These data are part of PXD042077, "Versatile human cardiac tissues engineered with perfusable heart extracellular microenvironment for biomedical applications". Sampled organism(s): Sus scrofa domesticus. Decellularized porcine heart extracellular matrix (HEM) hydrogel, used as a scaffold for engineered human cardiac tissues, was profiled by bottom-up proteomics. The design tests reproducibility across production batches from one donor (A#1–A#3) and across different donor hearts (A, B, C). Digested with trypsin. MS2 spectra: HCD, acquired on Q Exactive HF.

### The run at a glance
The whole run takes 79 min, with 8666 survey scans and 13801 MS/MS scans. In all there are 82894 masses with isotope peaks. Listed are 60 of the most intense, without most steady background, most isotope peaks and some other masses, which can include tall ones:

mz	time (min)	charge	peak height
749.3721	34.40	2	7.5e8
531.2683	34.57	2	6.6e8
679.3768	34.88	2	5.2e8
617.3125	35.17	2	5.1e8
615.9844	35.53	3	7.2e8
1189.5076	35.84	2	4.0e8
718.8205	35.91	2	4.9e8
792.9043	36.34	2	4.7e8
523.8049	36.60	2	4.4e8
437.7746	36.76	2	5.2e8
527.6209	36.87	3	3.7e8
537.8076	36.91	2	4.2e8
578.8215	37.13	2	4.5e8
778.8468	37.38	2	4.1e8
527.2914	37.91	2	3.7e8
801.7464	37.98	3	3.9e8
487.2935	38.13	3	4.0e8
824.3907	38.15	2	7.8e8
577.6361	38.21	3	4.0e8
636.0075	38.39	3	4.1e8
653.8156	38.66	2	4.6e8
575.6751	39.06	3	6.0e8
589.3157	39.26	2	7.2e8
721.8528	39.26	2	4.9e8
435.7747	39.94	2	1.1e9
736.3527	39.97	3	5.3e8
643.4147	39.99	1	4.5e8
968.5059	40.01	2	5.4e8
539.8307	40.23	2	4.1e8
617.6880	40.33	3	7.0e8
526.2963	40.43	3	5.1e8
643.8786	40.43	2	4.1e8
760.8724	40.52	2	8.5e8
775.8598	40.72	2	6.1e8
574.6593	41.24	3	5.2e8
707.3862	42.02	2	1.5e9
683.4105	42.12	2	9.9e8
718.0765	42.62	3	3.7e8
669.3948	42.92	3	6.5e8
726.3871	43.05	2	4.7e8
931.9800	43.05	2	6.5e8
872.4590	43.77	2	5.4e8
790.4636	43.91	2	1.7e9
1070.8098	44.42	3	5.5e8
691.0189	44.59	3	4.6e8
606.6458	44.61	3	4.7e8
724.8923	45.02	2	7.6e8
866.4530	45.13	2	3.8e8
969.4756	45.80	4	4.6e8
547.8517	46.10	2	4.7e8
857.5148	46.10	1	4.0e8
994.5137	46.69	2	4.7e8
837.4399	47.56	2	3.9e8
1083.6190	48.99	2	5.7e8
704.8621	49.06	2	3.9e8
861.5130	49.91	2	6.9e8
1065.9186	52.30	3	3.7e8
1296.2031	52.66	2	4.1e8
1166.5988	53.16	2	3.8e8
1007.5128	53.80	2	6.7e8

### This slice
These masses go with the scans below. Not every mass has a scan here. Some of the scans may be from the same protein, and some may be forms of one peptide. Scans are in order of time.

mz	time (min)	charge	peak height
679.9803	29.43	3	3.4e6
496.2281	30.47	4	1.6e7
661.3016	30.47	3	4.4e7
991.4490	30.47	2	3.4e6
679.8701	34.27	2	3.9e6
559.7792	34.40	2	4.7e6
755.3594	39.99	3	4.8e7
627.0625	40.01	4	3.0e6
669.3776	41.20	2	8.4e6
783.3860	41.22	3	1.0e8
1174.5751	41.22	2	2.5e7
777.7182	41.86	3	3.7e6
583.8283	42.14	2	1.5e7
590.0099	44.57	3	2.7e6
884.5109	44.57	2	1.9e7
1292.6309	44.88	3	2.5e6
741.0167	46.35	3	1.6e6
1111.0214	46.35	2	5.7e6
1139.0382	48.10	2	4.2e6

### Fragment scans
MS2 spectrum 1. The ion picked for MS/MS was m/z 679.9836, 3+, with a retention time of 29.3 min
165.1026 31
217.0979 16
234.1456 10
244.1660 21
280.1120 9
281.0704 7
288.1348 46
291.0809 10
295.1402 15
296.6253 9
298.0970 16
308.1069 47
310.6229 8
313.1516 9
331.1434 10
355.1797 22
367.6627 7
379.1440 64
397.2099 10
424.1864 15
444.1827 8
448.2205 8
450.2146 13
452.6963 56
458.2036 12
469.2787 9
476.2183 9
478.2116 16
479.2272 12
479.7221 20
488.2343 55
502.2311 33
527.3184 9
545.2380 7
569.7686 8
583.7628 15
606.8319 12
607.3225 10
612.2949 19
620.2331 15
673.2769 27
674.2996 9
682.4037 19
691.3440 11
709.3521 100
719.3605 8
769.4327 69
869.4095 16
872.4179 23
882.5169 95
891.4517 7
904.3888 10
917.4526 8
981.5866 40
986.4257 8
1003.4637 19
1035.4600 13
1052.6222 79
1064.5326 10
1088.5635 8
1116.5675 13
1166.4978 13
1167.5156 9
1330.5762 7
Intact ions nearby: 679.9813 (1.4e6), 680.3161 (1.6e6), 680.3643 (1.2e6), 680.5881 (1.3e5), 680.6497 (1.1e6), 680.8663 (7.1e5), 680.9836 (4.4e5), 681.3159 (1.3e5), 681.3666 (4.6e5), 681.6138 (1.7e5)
Identified fragments: 234.1456 = y2 +SK, 397.2099 = y3 +Y, 612.2949 = y6 +GGT, 709.3521 = y7 +P, 355.1797 = y7²⁺, 872.4179 = y8 +Y, 298.0970 = b2 +C[Carbamidomethyl]H, 620.2331 = b5 +AGH[Carbamidomethyl], 310.6229 = b5²⁺, 424.1864 = b7²⁺ +LN, 904.3888 = b8 +G, 452.6963 = b8²⁺, 1003.4637 = b9 +V, 502.2311 = b9²⁺, 583.7628 = b10²⁺ +Y, 691.3440 = y7-H2O, 444.1827 = b8-NH3²⁺, 986.4257 = b9-NH3, 674.2996 = parent-NH3³⁺, 313.1516 = PGGT internal, 476.2183 = PGGTY internal
Best hit: C[Carbamidomethyl]HAGH[Carbamidomethyl]LNGVYYPGGTYSK, probability 70% or something unlisted, probability 30%
From: Fibrinogen gamma chain (FGG, A0A8D1JIK3), if the peptide is right

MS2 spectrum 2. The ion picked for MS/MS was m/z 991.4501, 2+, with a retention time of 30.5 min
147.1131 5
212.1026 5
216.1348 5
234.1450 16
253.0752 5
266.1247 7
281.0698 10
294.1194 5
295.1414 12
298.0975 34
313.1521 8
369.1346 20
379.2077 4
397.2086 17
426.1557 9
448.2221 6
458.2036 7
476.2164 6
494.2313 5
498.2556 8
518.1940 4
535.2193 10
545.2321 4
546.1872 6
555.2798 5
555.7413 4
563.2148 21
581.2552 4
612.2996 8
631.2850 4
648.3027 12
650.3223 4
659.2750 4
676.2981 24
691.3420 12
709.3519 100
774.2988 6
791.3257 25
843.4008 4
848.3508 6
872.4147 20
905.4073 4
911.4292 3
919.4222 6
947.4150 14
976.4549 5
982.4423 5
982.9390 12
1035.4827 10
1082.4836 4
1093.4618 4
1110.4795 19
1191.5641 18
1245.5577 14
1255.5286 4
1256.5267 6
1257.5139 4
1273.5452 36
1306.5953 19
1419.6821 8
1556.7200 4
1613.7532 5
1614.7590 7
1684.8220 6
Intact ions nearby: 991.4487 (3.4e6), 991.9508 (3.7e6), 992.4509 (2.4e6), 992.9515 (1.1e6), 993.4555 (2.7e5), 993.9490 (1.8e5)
Identified fragments: 147.1131 = y1 +K, 234.1450 = y2 +S, 397.2086 = y3 +Y, 498.2556 = y4 +T, 555.2798 = y5 +G, 612.2996 = y6 +G, 709.3519 = y7 +P, 872.4147 = y8 +Y, 1035.4827 = y9 +Y, 1191.5641 = y11 +GV, 1306.5953 = y12 +N[Deamidated], 1419.6821 = y13 +L, 1613.7532 = y15 +GH, 911.4292 = y17²⁺ +HA, 298.0975 = b2 +C[Carbamidomethyl]H, 369.1346 = b3 +A, 426.1557 = b4 +G, 563.2148 = b5 +H, 676.2981 = b6 +L, 791.3257 = b7 +N[Deamidated], 848.3508 = b8 +G, 947.4150 = b9 +V, 1110.4795 = b10 +Y, 555.7413 = b10²⁺, 1273.5452 = b11 +Y, 216.1348 = y2-H2O, 691.3420 = y7-H2O, 774.2988 = b7-NH3, 1093.4618 = b10-NH3, 1255.5286 = b11-H2O, 1256.5267 = b11-NH3, 535.2193 = a5, 648.3027 = a6, 919.4222 = a9, 1082.4836 = a10, 982.4423 = parent-H2O²⁺, 982.9390 = parent-NH3²⁺, 212.1026 = PGG internal, 266.1247 = HAG internal, 313.1521 = PGGT internal, 379.2077 = AGHL internal, 476.2164 = PGGTY internal, 1614.7590 = y15+i
Best hit: C[Carbamidomethyl]HAGHLN[Deamidated]GVYYPGGTYSK, probability 99%
From: Fibrinogen gamma chain (FGG, A0A8D1JIK3)

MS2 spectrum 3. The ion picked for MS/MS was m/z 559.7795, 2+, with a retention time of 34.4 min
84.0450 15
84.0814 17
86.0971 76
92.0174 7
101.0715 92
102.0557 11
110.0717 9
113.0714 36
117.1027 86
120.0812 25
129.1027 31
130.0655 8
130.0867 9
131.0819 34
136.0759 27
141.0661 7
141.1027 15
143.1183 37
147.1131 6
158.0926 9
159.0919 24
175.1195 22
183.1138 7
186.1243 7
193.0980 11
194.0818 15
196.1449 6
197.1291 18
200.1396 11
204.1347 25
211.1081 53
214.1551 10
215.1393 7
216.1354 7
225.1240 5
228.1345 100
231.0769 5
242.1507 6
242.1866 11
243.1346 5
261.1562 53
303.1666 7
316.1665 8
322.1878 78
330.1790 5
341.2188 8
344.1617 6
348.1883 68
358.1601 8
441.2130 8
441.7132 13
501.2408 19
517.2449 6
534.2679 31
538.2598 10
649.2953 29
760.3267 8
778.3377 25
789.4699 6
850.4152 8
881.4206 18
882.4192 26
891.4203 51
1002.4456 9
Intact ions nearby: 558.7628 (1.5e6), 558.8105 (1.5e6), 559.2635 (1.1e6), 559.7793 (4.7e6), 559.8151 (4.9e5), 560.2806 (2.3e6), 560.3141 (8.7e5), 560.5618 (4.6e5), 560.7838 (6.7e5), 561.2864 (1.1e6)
Identified fragments: no assignments
Best hit: no reliable match

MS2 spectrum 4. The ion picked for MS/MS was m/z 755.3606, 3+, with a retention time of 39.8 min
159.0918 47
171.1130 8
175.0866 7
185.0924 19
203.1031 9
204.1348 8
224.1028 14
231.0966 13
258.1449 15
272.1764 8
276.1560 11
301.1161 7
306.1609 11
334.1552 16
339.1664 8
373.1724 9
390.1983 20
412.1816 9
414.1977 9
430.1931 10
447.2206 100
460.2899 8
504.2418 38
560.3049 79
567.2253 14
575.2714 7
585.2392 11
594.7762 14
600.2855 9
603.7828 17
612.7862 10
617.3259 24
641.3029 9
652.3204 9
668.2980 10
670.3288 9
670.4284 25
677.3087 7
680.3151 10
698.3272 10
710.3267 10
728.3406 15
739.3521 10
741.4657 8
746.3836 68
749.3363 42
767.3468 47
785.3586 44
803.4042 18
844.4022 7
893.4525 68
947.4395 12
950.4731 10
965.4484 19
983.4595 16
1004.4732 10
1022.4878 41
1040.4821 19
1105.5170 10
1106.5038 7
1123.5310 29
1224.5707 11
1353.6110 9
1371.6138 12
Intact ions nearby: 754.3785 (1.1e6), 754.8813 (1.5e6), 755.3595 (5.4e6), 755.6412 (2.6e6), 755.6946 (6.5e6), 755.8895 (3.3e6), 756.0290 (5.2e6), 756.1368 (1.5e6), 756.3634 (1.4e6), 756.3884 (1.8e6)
Identified fragments: 276.1560 = y2 +EK, 390.1983 = y3 +N, 447.2206 = y4 +G, 560.3049 = y5 +L, 746.3836 = y6 +W, 893.4525 = y7 +F, 1022.4878 = y8 +E, 1123.5310 = y9 +T, 641.3029 = y11²⁺ +GT, 585.2392 = b5, 698.3272 = b6 +L, 785.3586 = b7 +S, 983.4595 = b9 +PT, 1040.4821 = b10 +G, 1371.6138 = b13 +TTE, 258.1449 = y2-H2O, 373.1724 = y3-NH3, 430.1931 = y4-NH3, 1004.4732 = y8-H2O, 1106.5038 = y9-NH3, 567.2253 = b5-H2O, 680.3151 = b6-H2O, 767.3468 = b7-H2O, 965.4484 = b9-H2O, 1353.6110 = b13-H2O, 677.3087 = b13-H2O²⁺, 670.3288 = a6, 171.1130 = LG internal, 185.0924 = SP internal, 203.1031 = TT internal, 231.0966 = TE internal, 301.1161 = GNE internal, 306.1609 = FW-CO internal, 334.1552 = FW internal, 414.1977 = LGNE internal, 159.0918 = imm W
Best hit: EGFGH[Carbamidomethyl]LSPTGTTEFWLGNEK, probability 35% or [Carbamidomethyl]-EGFGHLSPTGTTEFWLGNEK, probability 25% or something unlisted, probability 40%
Positional isomers that this scan does not fully resolve.
From: Fibrinogen gamma chain (FGG, A0A8D1JIK3), if the peptide is right

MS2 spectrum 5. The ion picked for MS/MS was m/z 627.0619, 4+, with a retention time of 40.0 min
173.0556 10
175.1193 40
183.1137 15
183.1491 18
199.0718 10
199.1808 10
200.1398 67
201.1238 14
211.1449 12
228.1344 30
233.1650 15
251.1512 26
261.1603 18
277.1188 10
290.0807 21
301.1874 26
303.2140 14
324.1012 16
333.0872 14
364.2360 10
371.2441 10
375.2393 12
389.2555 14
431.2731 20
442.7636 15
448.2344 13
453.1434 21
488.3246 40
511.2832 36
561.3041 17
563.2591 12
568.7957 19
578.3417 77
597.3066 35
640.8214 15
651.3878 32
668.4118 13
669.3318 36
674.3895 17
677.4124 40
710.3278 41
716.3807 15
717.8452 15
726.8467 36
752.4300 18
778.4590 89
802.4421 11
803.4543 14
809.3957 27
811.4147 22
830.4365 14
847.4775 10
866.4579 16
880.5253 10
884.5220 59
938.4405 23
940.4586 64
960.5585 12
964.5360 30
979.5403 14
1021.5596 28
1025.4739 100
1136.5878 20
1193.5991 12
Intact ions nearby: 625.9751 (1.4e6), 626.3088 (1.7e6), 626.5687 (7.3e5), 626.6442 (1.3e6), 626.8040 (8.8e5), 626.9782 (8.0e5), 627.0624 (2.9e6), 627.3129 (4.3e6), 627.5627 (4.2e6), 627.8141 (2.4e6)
Identified fragments: 175.1193 = y1 +R, 303.2140 = y2 +K, 431.2731 = y3 +Q, 578.3417 = y4 +F, 677.4124 = y5 +V, 778.4590 = y6 +T, 964.5360 = y7 +W, 1021.5596 = y8 +G, 511.2832 = y8²⁺, 1136.5878 = y9 +N[Deamidated], 568.7957 = y9²⁺, 1193.5991 = y10 +G, 597.3066 = y10²⁺, 640.8214 = y11²⁺ +S, 669.3318 = y12²⁺ +G, 726.8467 = y13²⁺ +D, 389.2555 = b3 +KFL, 488.3246 = b4 +V, 651.3878 = b5 +Y, 811.4147 = b6 +C[Carbamidomethyl], 940.4586 = b7 +E, 717.8452 = y13-H2O²⁺, 371.2441 = b3-H2O, 173.0556 = DG internal, 183.1137 = TV-H2O internal, 201.1238 = TV internal, 233.1650 = FL-CO internal, 261.1603 = FL internal, 290.0807 = C[Carbamidomethyl]E internal, 324.1012 = YC[Carbamidomethyl] internal, 453.1434 = YC[Carbamidomethyl]E internal
Best hit: KFLVYC[Carbamidomethyl]EIDGSGN[Deamidated]GWTVFQKR, probability 99%
From: Fibrinogen gamma chain (FGG, A0A8D1JIK3)

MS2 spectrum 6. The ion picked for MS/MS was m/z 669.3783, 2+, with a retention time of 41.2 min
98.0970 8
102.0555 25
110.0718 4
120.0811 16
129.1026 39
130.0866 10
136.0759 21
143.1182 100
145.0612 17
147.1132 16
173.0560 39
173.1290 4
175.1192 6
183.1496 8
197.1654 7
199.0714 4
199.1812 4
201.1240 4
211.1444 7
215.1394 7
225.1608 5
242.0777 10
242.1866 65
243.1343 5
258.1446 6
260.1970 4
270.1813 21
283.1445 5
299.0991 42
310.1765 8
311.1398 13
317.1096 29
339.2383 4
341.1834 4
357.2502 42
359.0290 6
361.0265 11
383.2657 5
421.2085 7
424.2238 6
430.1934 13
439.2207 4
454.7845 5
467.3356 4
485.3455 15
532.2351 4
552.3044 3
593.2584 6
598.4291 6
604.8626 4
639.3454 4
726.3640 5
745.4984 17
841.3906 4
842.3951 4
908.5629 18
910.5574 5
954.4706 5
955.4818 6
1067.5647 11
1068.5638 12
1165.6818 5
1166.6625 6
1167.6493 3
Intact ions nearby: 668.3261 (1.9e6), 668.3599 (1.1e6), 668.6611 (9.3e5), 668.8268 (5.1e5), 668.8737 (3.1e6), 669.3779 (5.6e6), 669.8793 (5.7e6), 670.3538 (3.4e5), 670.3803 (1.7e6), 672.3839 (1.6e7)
Identified fragments: 147.1132 = y1 +K, 260.1970 = y2 +L, 357.2502 = y3 +P, 485.3455 = y4 +K, 598.4291 = y5 +I, 745.4984 = y6 +F, 908.5629 = y7 +Y, 454.7845 = y7²⁺, 173.0560 = b1 +[Carbamyl]-E, 317.1096 = b3 +SG, 430.1934 = b4 +L, 593.2584 = b5 +Y, 129.1026 = y1-H2O, 130.0866 = y1-NH3, 242.1866 = y2-H2O, 339.2383 = y3-H2O, 467.3356 = y4-H2O, 242.0777 = b2-H2O, 299.0991 = b3-H2O, 145.0612 = a1, 183.1496 = PL-CO internal, 211.1444 = PL internal, 258.1446 = SGL internal, 283.1445 = YF-CO internal, 311.1398 = YF internal, 421.2085 = SGLY internal, 424.2238 = LYF internal, 102.0555 = imm E, 120.0811 = imm F, 136.0759 = imm Y
Best hit: [Carbamyl]-ESGLYFIKPLK, probability 90%
From: Fibrinogen gamma chain (FGG, A0A8D1JIK3)

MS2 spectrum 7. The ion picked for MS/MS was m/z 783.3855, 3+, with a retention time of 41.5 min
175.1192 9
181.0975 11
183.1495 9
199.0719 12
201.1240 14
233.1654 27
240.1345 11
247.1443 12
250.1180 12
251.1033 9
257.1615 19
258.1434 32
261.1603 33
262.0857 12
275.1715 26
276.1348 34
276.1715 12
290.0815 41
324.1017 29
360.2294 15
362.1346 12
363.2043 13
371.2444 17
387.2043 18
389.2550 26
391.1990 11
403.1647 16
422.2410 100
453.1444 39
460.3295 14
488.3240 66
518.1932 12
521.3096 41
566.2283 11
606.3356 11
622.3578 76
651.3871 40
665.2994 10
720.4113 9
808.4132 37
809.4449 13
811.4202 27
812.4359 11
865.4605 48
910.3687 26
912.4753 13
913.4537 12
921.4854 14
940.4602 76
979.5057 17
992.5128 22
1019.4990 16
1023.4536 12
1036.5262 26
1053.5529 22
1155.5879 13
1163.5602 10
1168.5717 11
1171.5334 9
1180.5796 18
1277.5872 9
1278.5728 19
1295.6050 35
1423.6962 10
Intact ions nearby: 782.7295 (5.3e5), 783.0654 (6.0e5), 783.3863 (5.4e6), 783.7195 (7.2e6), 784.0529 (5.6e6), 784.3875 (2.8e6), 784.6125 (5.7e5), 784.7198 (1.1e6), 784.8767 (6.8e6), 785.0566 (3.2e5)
Compared with scan 5, the neutral mass is about 157.08 Da lighter. Recurring here: scan 5's b3, b4, b5, b6 and b7. Shifted by that mass: that scan's y9 to 979.5057 (y8 here), y10 to 1036.5262 (y9 here).
Identified fragments: 275.1715 = y2 +QK, 422.2410 = y3 +F, 521.3096 = y4 +V, 261.1603 = y4²⁺, 622.3578 = y5 +T, 865.4605 = y7 +GW, 979.5057 = y8 +N, 1036.5262 = y9 +G, 1180.5796 = y11 +GS, 1295.6050 = y12 +D, 276.1715 = b2 +KF, 389.2550 = b3 +L, 488.3240 = b4 +V, 651.3871 = b5 +Y, 811.4202 = b6 +C[Carbamidomethyl], 940.4602 = b7 +E, 1053.5529 = b8 +I, 1168.5717 = b9 +D, 257.1615 = y2-H2O, 258.1434 = y2-NH3, 1019.4990 = y9-NH3, 1163.5602 = y11-NH3, 1277.5872 = y12-H2O, 1278.5728 = y12-NH3, 371.2444 = b3-H2O, 460.3295 = a4, 201.1240 = TV internal, 247.1443 = VF internal, 262.0857 = C[Carbamidomethyl]E-CO internal, 276.1348 = FQ internal, 290.0815 = C[Carbamidomethyl]E internal, 324.1017 = YC[Carbamidomethyl] internal, 360.2294 = FLV internal, 387.2043 = WTV internal, 403.1647 = C[Carbamidomethyl]EI internal, 453.1444 = YC[Carbamidomethyl]E internal, 518.1932 = C[Carbamidomethyl]EID internal, 566.2283 = YC[Carbamidomethyl]EI internal
Best hit: KFLVYC[Carbamidomethyl]EIDGSGNGWTVFQK, probability 99%
From: Fibrinogen gamma chain (FGG, A0A8D1JIK3)

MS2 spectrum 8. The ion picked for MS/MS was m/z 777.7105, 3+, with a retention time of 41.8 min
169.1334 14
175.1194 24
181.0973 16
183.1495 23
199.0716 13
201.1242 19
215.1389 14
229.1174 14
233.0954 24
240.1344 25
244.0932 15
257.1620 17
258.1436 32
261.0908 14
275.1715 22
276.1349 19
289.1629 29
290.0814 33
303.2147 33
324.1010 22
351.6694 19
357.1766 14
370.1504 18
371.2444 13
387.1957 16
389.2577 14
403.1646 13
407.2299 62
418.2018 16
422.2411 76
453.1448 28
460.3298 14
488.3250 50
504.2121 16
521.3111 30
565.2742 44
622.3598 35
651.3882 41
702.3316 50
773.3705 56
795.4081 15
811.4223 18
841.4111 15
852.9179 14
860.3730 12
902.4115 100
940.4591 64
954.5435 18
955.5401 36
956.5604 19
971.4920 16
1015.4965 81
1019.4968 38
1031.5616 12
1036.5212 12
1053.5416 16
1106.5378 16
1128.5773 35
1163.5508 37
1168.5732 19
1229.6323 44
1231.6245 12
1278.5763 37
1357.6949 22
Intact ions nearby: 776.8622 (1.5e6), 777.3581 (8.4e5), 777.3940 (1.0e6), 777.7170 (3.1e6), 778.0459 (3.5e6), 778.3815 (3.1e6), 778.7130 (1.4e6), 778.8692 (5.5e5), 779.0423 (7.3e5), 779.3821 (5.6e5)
Relative to scan 7, this peptide measures about 17.02 Da lighter. Shared peaks include scan 7's b6, b7, b8, b9, y2, y3, y4 and y5. Moved by the same mass: scan 7's y9 to 1019.4968, y11 to 1163.5508, y12 to 1278.5763.
Identified fragments: 275.1715 = y2 +QK, 422.2411 = y3 +F, 521.3111 = y4 +V, 622.3598 = y5 +T, 1019.4968 = y9, 1106.5378 = y10 +S, 1163.5508 = y11 +G, 1278.5763 = y12 +D, 389.2577 = b3 +KFL, 488.3250 = b4 +V, 651.3882 = b5 +Y, 811.4223 = b6 +C[Carbamidomethyl], 940.4591 = b7 +E, 1053.5416 = b8 +I, 1168.5732 = b9 +D, 257.1620 = y2-H2O, 258.1436 = y2-NH3, 371.2444 = b3-H2O, 1036.5212 = b8-NH3, 460.3298 = a4, 403.1646 = C[Carbamidomethyl]EI internal, 453.1448 = YC[Carbamidomethyl]E internal
Best hit: KFLVYC[Carbamidomethyl]EIDGSGN[Ammonia-loss]GWTVFQK, probability 70% or something unlisted, probability 30%
From: Fibrinogen gamma chain (FGG, A0A8D1JIK3), if the peptide is right

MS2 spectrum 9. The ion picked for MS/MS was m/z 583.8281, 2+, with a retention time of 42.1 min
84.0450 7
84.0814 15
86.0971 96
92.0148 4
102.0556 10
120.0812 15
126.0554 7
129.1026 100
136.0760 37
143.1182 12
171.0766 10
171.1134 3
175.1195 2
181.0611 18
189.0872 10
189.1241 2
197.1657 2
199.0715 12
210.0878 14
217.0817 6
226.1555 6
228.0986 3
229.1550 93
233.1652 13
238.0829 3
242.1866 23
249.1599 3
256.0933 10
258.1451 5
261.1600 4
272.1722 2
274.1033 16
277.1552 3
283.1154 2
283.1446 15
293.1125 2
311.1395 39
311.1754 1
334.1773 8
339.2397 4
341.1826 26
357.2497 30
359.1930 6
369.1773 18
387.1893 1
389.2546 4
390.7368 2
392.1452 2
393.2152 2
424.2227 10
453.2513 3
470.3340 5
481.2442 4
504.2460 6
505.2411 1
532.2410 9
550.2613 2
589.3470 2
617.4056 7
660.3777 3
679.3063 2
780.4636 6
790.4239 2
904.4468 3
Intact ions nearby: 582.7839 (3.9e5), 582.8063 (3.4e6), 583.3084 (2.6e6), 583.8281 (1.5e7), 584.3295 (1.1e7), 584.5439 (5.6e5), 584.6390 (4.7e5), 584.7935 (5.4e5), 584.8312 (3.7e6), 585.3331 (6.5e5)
Identified fragments: 229.1550 = y2 +PL, 357.2497 = y3 +K, 470.3340 = y4 +I, 617.4056 = y5 +F, 780.4636 = y6 +Y, 390.7368 = y6²⁺, 217.0817 = b2 +ES, 274.1033 = b3 +G, 387.1893 = b4 +L, 339.2397 = y3-H2O, 199.0715 = b2-H2O, 256.0933 = b3-H2O, 369.1773 = b4-H2O, 532.2410 = b5-H2O, 679.3063 = b6-H2O, 102.0556 = a1, 189.0872 = a2, 359.1930 = a4, 143.1182 = GL-CO internal, 171.1134 = GL internal, 226.1555 = KP internal, 233.1652 = FI-CO internal, 242.1866 = IK internal, 249.1599 = LY-CO internal, 258.1451 = SGL internal, 261.1600 = FI internal, 277.1552 = LY internal, 283.1446 = YF-CO internal, 311.1395 = YF internal, 334.1773 = GLY internal, 389.2546 = FIK internal, 424.2227 = LYF internal, 481.2442 = GLYF internal, 84.0450 = imm E-H2O, 84.0814 = imm K-NH3, 86.0971 = imm L/I, 120.0812 = imm F, 136.0760 = imm Y
Best hit: ESGLYFIKPL, probability 99%
From: Fibrinogen gamma chain (FGG, A0A8D1JIK3)

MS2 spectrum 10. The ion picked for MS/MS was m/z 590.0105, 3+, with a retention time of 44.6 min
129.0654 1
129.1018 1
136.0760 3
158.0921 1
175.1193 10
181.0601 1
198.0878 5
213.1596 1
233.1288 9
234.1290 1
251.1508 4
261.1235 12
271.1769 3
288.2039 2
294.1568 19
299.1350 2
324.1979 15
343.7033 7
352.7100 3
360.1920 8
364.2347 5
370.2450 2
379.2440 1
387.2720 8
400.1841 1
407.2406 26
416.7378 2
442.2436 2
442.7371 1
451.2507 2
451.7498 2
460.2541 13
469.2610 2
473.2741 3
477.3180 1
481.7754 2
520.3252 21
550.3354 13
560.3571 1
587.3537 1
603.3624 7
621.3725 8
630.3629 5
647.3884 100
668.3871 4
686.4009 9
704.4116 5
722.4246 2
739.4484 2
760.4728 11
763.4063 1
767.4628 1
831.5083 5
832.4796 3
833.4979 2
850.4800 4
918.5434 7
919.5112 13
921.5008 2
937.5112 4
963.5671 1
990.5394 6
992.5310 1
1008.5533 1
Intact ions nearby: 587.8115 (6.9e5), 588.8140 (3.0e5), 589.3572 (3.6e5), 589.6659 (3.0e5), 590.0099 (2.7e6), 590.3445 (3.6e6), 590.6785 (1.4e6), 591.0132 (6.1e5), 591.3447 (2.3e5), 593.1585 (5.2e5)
Identified fragments: 175.1193 = y1 +R, 288.2039 = y2 +L, 387.2720 = y3 +V, 550.3354 = y4 +Y, 647.3884 = y5 +P, 324.1979 = y5²⁺, 760.4728 = y6 +I, 831.5083 = y7 +A, 918.5434 = y8 +S, 294.1568 = b2 +[Carbamyl]-IH, 407.2406 = b3 +L, 520.3252 = b4 +I, 621.3725 = b5 +T, 722.4246 = b6 +T, 850.4800 = b7 +Q, 937.5112 = b8 +S, 469.2610 = b8²⁺, 1008.5533 = b9 +A, 158.0921 = y1-NH3, 271.1769 = y2-NH3, 370.2450 = y3-NH3, 630.3629 = y5-NH3, 603.3624 = b5-H2O, 704.4116 = b6-H2O, 352.7100 = b6-H2O²⁺, 416.7378 = b7-H2O²⁺, 460.2541 = b8-H2O²⁺, 990.5394 = b9-H2O, 129.1018 = a1, 379.2440 = a3, 213.1596 = VL internal, 233.1288 = PY-CO internal, 251.1508 = HL internal, 261.1235 = PY internal, 360.1920 = PYV internal, 364.2347 = HLI internal, 473.2741 = IPYV internal, 136.0760 = imm Y
Best hit: [Carbamyl]-IHLITTQSAIPYVLR, probability 85% or something unlisted, probability 15%
From: Fibrinogen gamma chain (FGG, A0A8D1JIK3)

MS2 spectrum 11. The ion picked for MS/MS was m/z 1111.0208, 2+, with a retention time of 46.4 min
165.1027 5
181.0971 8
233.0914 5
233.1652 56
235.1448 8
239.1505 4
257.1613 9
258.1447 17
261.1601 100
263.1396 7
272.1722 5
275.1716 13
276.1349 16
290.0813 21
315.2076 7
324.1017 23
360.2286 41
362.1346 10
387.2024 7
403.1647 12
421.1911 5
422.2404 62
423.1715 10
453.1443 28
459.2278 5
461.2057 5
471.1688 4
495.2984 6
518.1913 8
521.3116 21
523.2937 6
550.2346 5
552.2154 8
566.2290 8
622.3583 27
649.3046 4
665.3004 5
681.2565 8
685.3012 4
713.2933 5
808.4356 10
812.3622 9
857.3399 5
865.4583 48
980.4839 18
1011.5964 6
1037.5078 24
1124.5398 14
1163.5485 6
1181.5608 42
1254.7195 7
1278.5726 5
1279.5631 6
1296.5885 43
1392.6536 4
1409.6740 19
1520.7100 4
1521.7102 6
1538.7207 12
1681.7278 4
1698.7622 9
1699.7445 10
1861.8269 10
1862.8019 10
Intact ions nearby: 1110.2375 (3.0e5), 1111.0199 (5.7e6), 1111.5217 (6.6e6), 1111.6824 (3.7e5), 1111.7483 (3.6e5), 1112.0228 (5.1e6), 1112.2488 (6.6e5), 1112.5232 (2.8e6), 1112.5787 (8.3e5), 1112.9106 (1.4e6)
Against scan 7, the neutral mass is about 127.11 Da lighter. Shared peaks include that scan's y2, y3, y4, y5 and y7.
Identified fragments: 275.1716 = y2 +QK, 422.2404 = y3 +F, 521.3116 = y4 +V, 622.3583 = y5 +T, 808.4356 = y6 +W, 865.4583 = y7 +G, 980.4839 = y8 +N[Deamidated], 1037.5078 = y9 +G, 1124.5398 = y10 +S, 1181.5608 = y11 +G, 1296.5885 = y12 +D, 1409.6740 = y13 +I, 1538.7207 = y14 +E, 1698.7622 = y15 +C[Carbamidomethyl], 1861.8269 = y16 +Y, 261.1601 = b2 +FL, 360.2286 = b3 +V, 523.2937 = b4 +Y, 812.3622 = b6 +C[Carbamidomethyl]E, 257.1613 = y2-H2O, 258.1447 = y2-NH3, 1163.5485 = y11-H2O, 1278.5726 = y12-H2O, 1279.5631 = y12-NH3, 1392.6536 = y13-NH3, 1520.7100 = y14-H2O, 1681.7278 = y15-NH3, 233.1652 = a2, 495.2984 = a4, 235.1448 = VY-CO internal, 263.1396 = VY internal, 276.1349 = FQ internal, 290.0813 = C[Carbamidomethyl]E internal, 324.1017 = YC[Carbamidomethyl] internal, 387.2024 = WTV internal, 403.1647 = C[Carbamidomethyl]EI internal, 423.1715 = VYC[Carbamidomethyl] internal, 453.1443 = YC[Carbamidomethyl]E internal, 518.1913 = C[Carbamidomethyl]EID internal, 552.2154 = VYC[Carbamidomethyl]E internal, 566.2290 = YC[Carbamidomethyl]EI internal, 1521.7102 = y14-H2O+i
Best hit: FLVYC[Carbamidomethyl]EIDGSGN[Deamidated]GWTVFQK, probability 99%
From: Fibrinogen gamma chain (FGG, A0A8D1JIK3)

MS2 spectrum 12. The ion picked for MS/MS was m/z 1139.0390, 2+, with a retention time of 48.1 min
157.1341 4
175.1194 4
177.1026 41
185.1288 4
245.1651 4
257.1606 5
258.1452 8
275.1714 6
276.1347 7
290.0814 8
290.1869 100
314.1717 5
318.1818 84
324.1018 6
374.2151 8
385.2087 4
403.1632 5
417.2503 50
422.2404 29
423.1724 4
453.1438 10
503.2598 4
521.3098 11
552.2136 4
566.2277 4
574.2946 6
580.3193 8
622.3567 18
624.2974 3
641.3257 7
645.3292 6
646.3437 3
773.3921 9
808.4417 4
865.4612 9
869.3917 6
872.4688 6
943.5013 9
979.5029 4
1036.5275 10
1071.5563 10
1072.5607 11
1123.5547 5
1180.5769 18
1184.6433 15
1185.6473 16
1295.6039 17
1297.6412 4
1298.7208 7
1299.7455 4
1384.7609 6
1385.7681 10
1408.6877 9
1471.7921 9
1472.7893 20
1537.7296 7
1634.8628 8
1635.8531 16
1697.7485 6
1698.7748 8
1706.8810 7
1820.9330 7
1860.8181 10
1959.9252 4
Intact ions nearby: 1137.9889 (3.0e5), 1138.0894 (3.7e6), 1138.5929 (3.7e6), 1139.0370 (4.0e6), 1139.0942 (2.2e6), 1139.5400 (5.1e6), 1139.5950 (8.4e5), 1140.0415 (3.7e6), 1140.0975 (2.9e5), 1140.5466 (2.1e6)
Compared with scan 11, the neutral mass is about 56.04 Da heavier. Recurring here: that scan's y2, y3, y4, y5, y6 and y7. Shifted by that mass: that scan's y8 to 1036.5275 (y9 here), y10 to 1180.5769 (y11 here).
Identified fragments: 275.1714 = y2 +QK, 422.2404 = y3 +F, 521.3098 = y4 +V, 622.3567 = y5 +T, 808.4417 = y6 +W, 865.4612 = y7 +G, 979.5029 = y8 +N, 1036.5275 = y9 +G, 1123.5547 = y10 +S, 1180.5769 = y11 +G, 1295.6039 = y12 +D, 1408.6877 = y13 +I, 1537.7296 = y14 +E, 1697.7485 = y15 +C[Carbamidomethyl], 1860.8181 = y16 +Y, 318.1818 = b2 +[Carbamidomethyl]-FL, 417.2503 = b3 +V, 580.3193 = b4 +Y, 869.3917 = b6 +C[Carbamidomethyl]E, 257.1606 = y2-H2O, 258.1452 = y2-NH3, 177.1026 = a1, 290.1869 = a2, 276.1347 = FQ internal, 290.0814 = C[Carbamidomethyl]E internal, 324.1018 = YC[Carbamidomethyl] internal, 403.1632 = C[Carbamidomethyl]EI internal, 423.1724 = VYC[Carbamidomethyl] internal, 453.1438 = YC[Carbamidomethyl]E internal, 552.2136 = VYC[Carbamidomethyl]E internal, 566.2277 = YC[Carbamidomethyl]EI internal
Best hit: [Carbamidomethyl]-FLVYC[Carbamidomethyl]EIDGSGNGWTVFQK, probability 75% or something unlisted, probability 25%
From: Fibrinogen gamma chain (FGG, A0A8D1JIK3), if the peptide is right

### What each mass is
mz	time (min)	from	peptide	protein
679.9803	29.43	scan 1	C[Carbamidomethyl]HAGH[Carbamidomethyl]LNGVYYPGGTYSK (uncertain)	FGG, if the peptide is right
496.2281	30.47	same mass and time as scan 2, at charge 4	C[Carbamidomethyl]HAGHLN[Deamidated]GVYYPGGTYSK	FGG
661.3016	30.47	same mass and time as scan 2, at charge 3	C[Carbamidomethyl]HAGHLN[Deamidated]GVYYPGGTYSK	FGG
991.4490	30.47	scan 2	C[Carbamidomethyl]HAGHLN[Deamidated]GVYYPGGTYSK	FGG
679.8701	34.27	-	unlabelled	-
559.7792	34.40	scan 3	unlabelled	-
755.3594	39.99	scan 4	EGFGH[Carbamidomethyl]LSPTGTTEFWLGNEK (only a guess)	FGG, if the peptide is right
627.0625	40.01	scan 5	KFLVYC[Carbamidomethyl]EIDGSGN[Deamidated]GWTVFQKR	FGG
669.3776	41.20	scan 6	[Carbamyl]-ESGLYFIKPLK	FGG
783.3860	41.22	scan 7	KFLVYC[Carbamidomethyl]EIDGSGNGWTVFQK	FGG
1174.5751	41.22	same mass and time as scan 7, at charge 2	KFLVYC[Carbamidomethyl]EIDGSGNGWTVFQK	FGG
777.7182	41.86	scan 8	KFLVYC[Carbamidomethyl]EIDGSGN[Ammonia-loss]GWTVFQK (uncertain)	FGG, if the peptide is right
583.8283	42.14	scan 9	ESGLYFIKPL	FGG
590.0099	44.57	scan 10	[Carbamyl]-IHLITTQSAIPYVLR	FGG
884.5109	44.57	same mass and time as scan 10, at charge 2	[Carbamyl]-IHLITTQSAIPYVLR	FGG
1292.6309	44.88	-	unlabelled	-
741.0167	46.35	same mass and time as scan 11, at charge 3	FLVYC[Carbamidomethyl]EIDGSGN[Deamidated]GWTVFQK	FGG
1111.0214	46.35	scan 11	FLVYC[Carbamidomethyl]EIDGSGN[Deamidated]GWTVFQK	FGG
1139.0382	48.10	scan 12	[Carbamidomethyl]-FLVYC[Carbamidomethyl]EIDGSGNGWTVFQK (uncertain)	FGG, if the peptide is right

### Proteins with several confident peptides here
- Scans 2, 5, 6, 7, 9, 10 and 11: 7 peptides of Fibrinogen gamma chain (FGG, A0A8D1JIK3). These scans cover residues 190-200, 204-224, 260-274 and 366-383 of its 454 residues. Scans 1, 4, 8 and 12 may belong here too.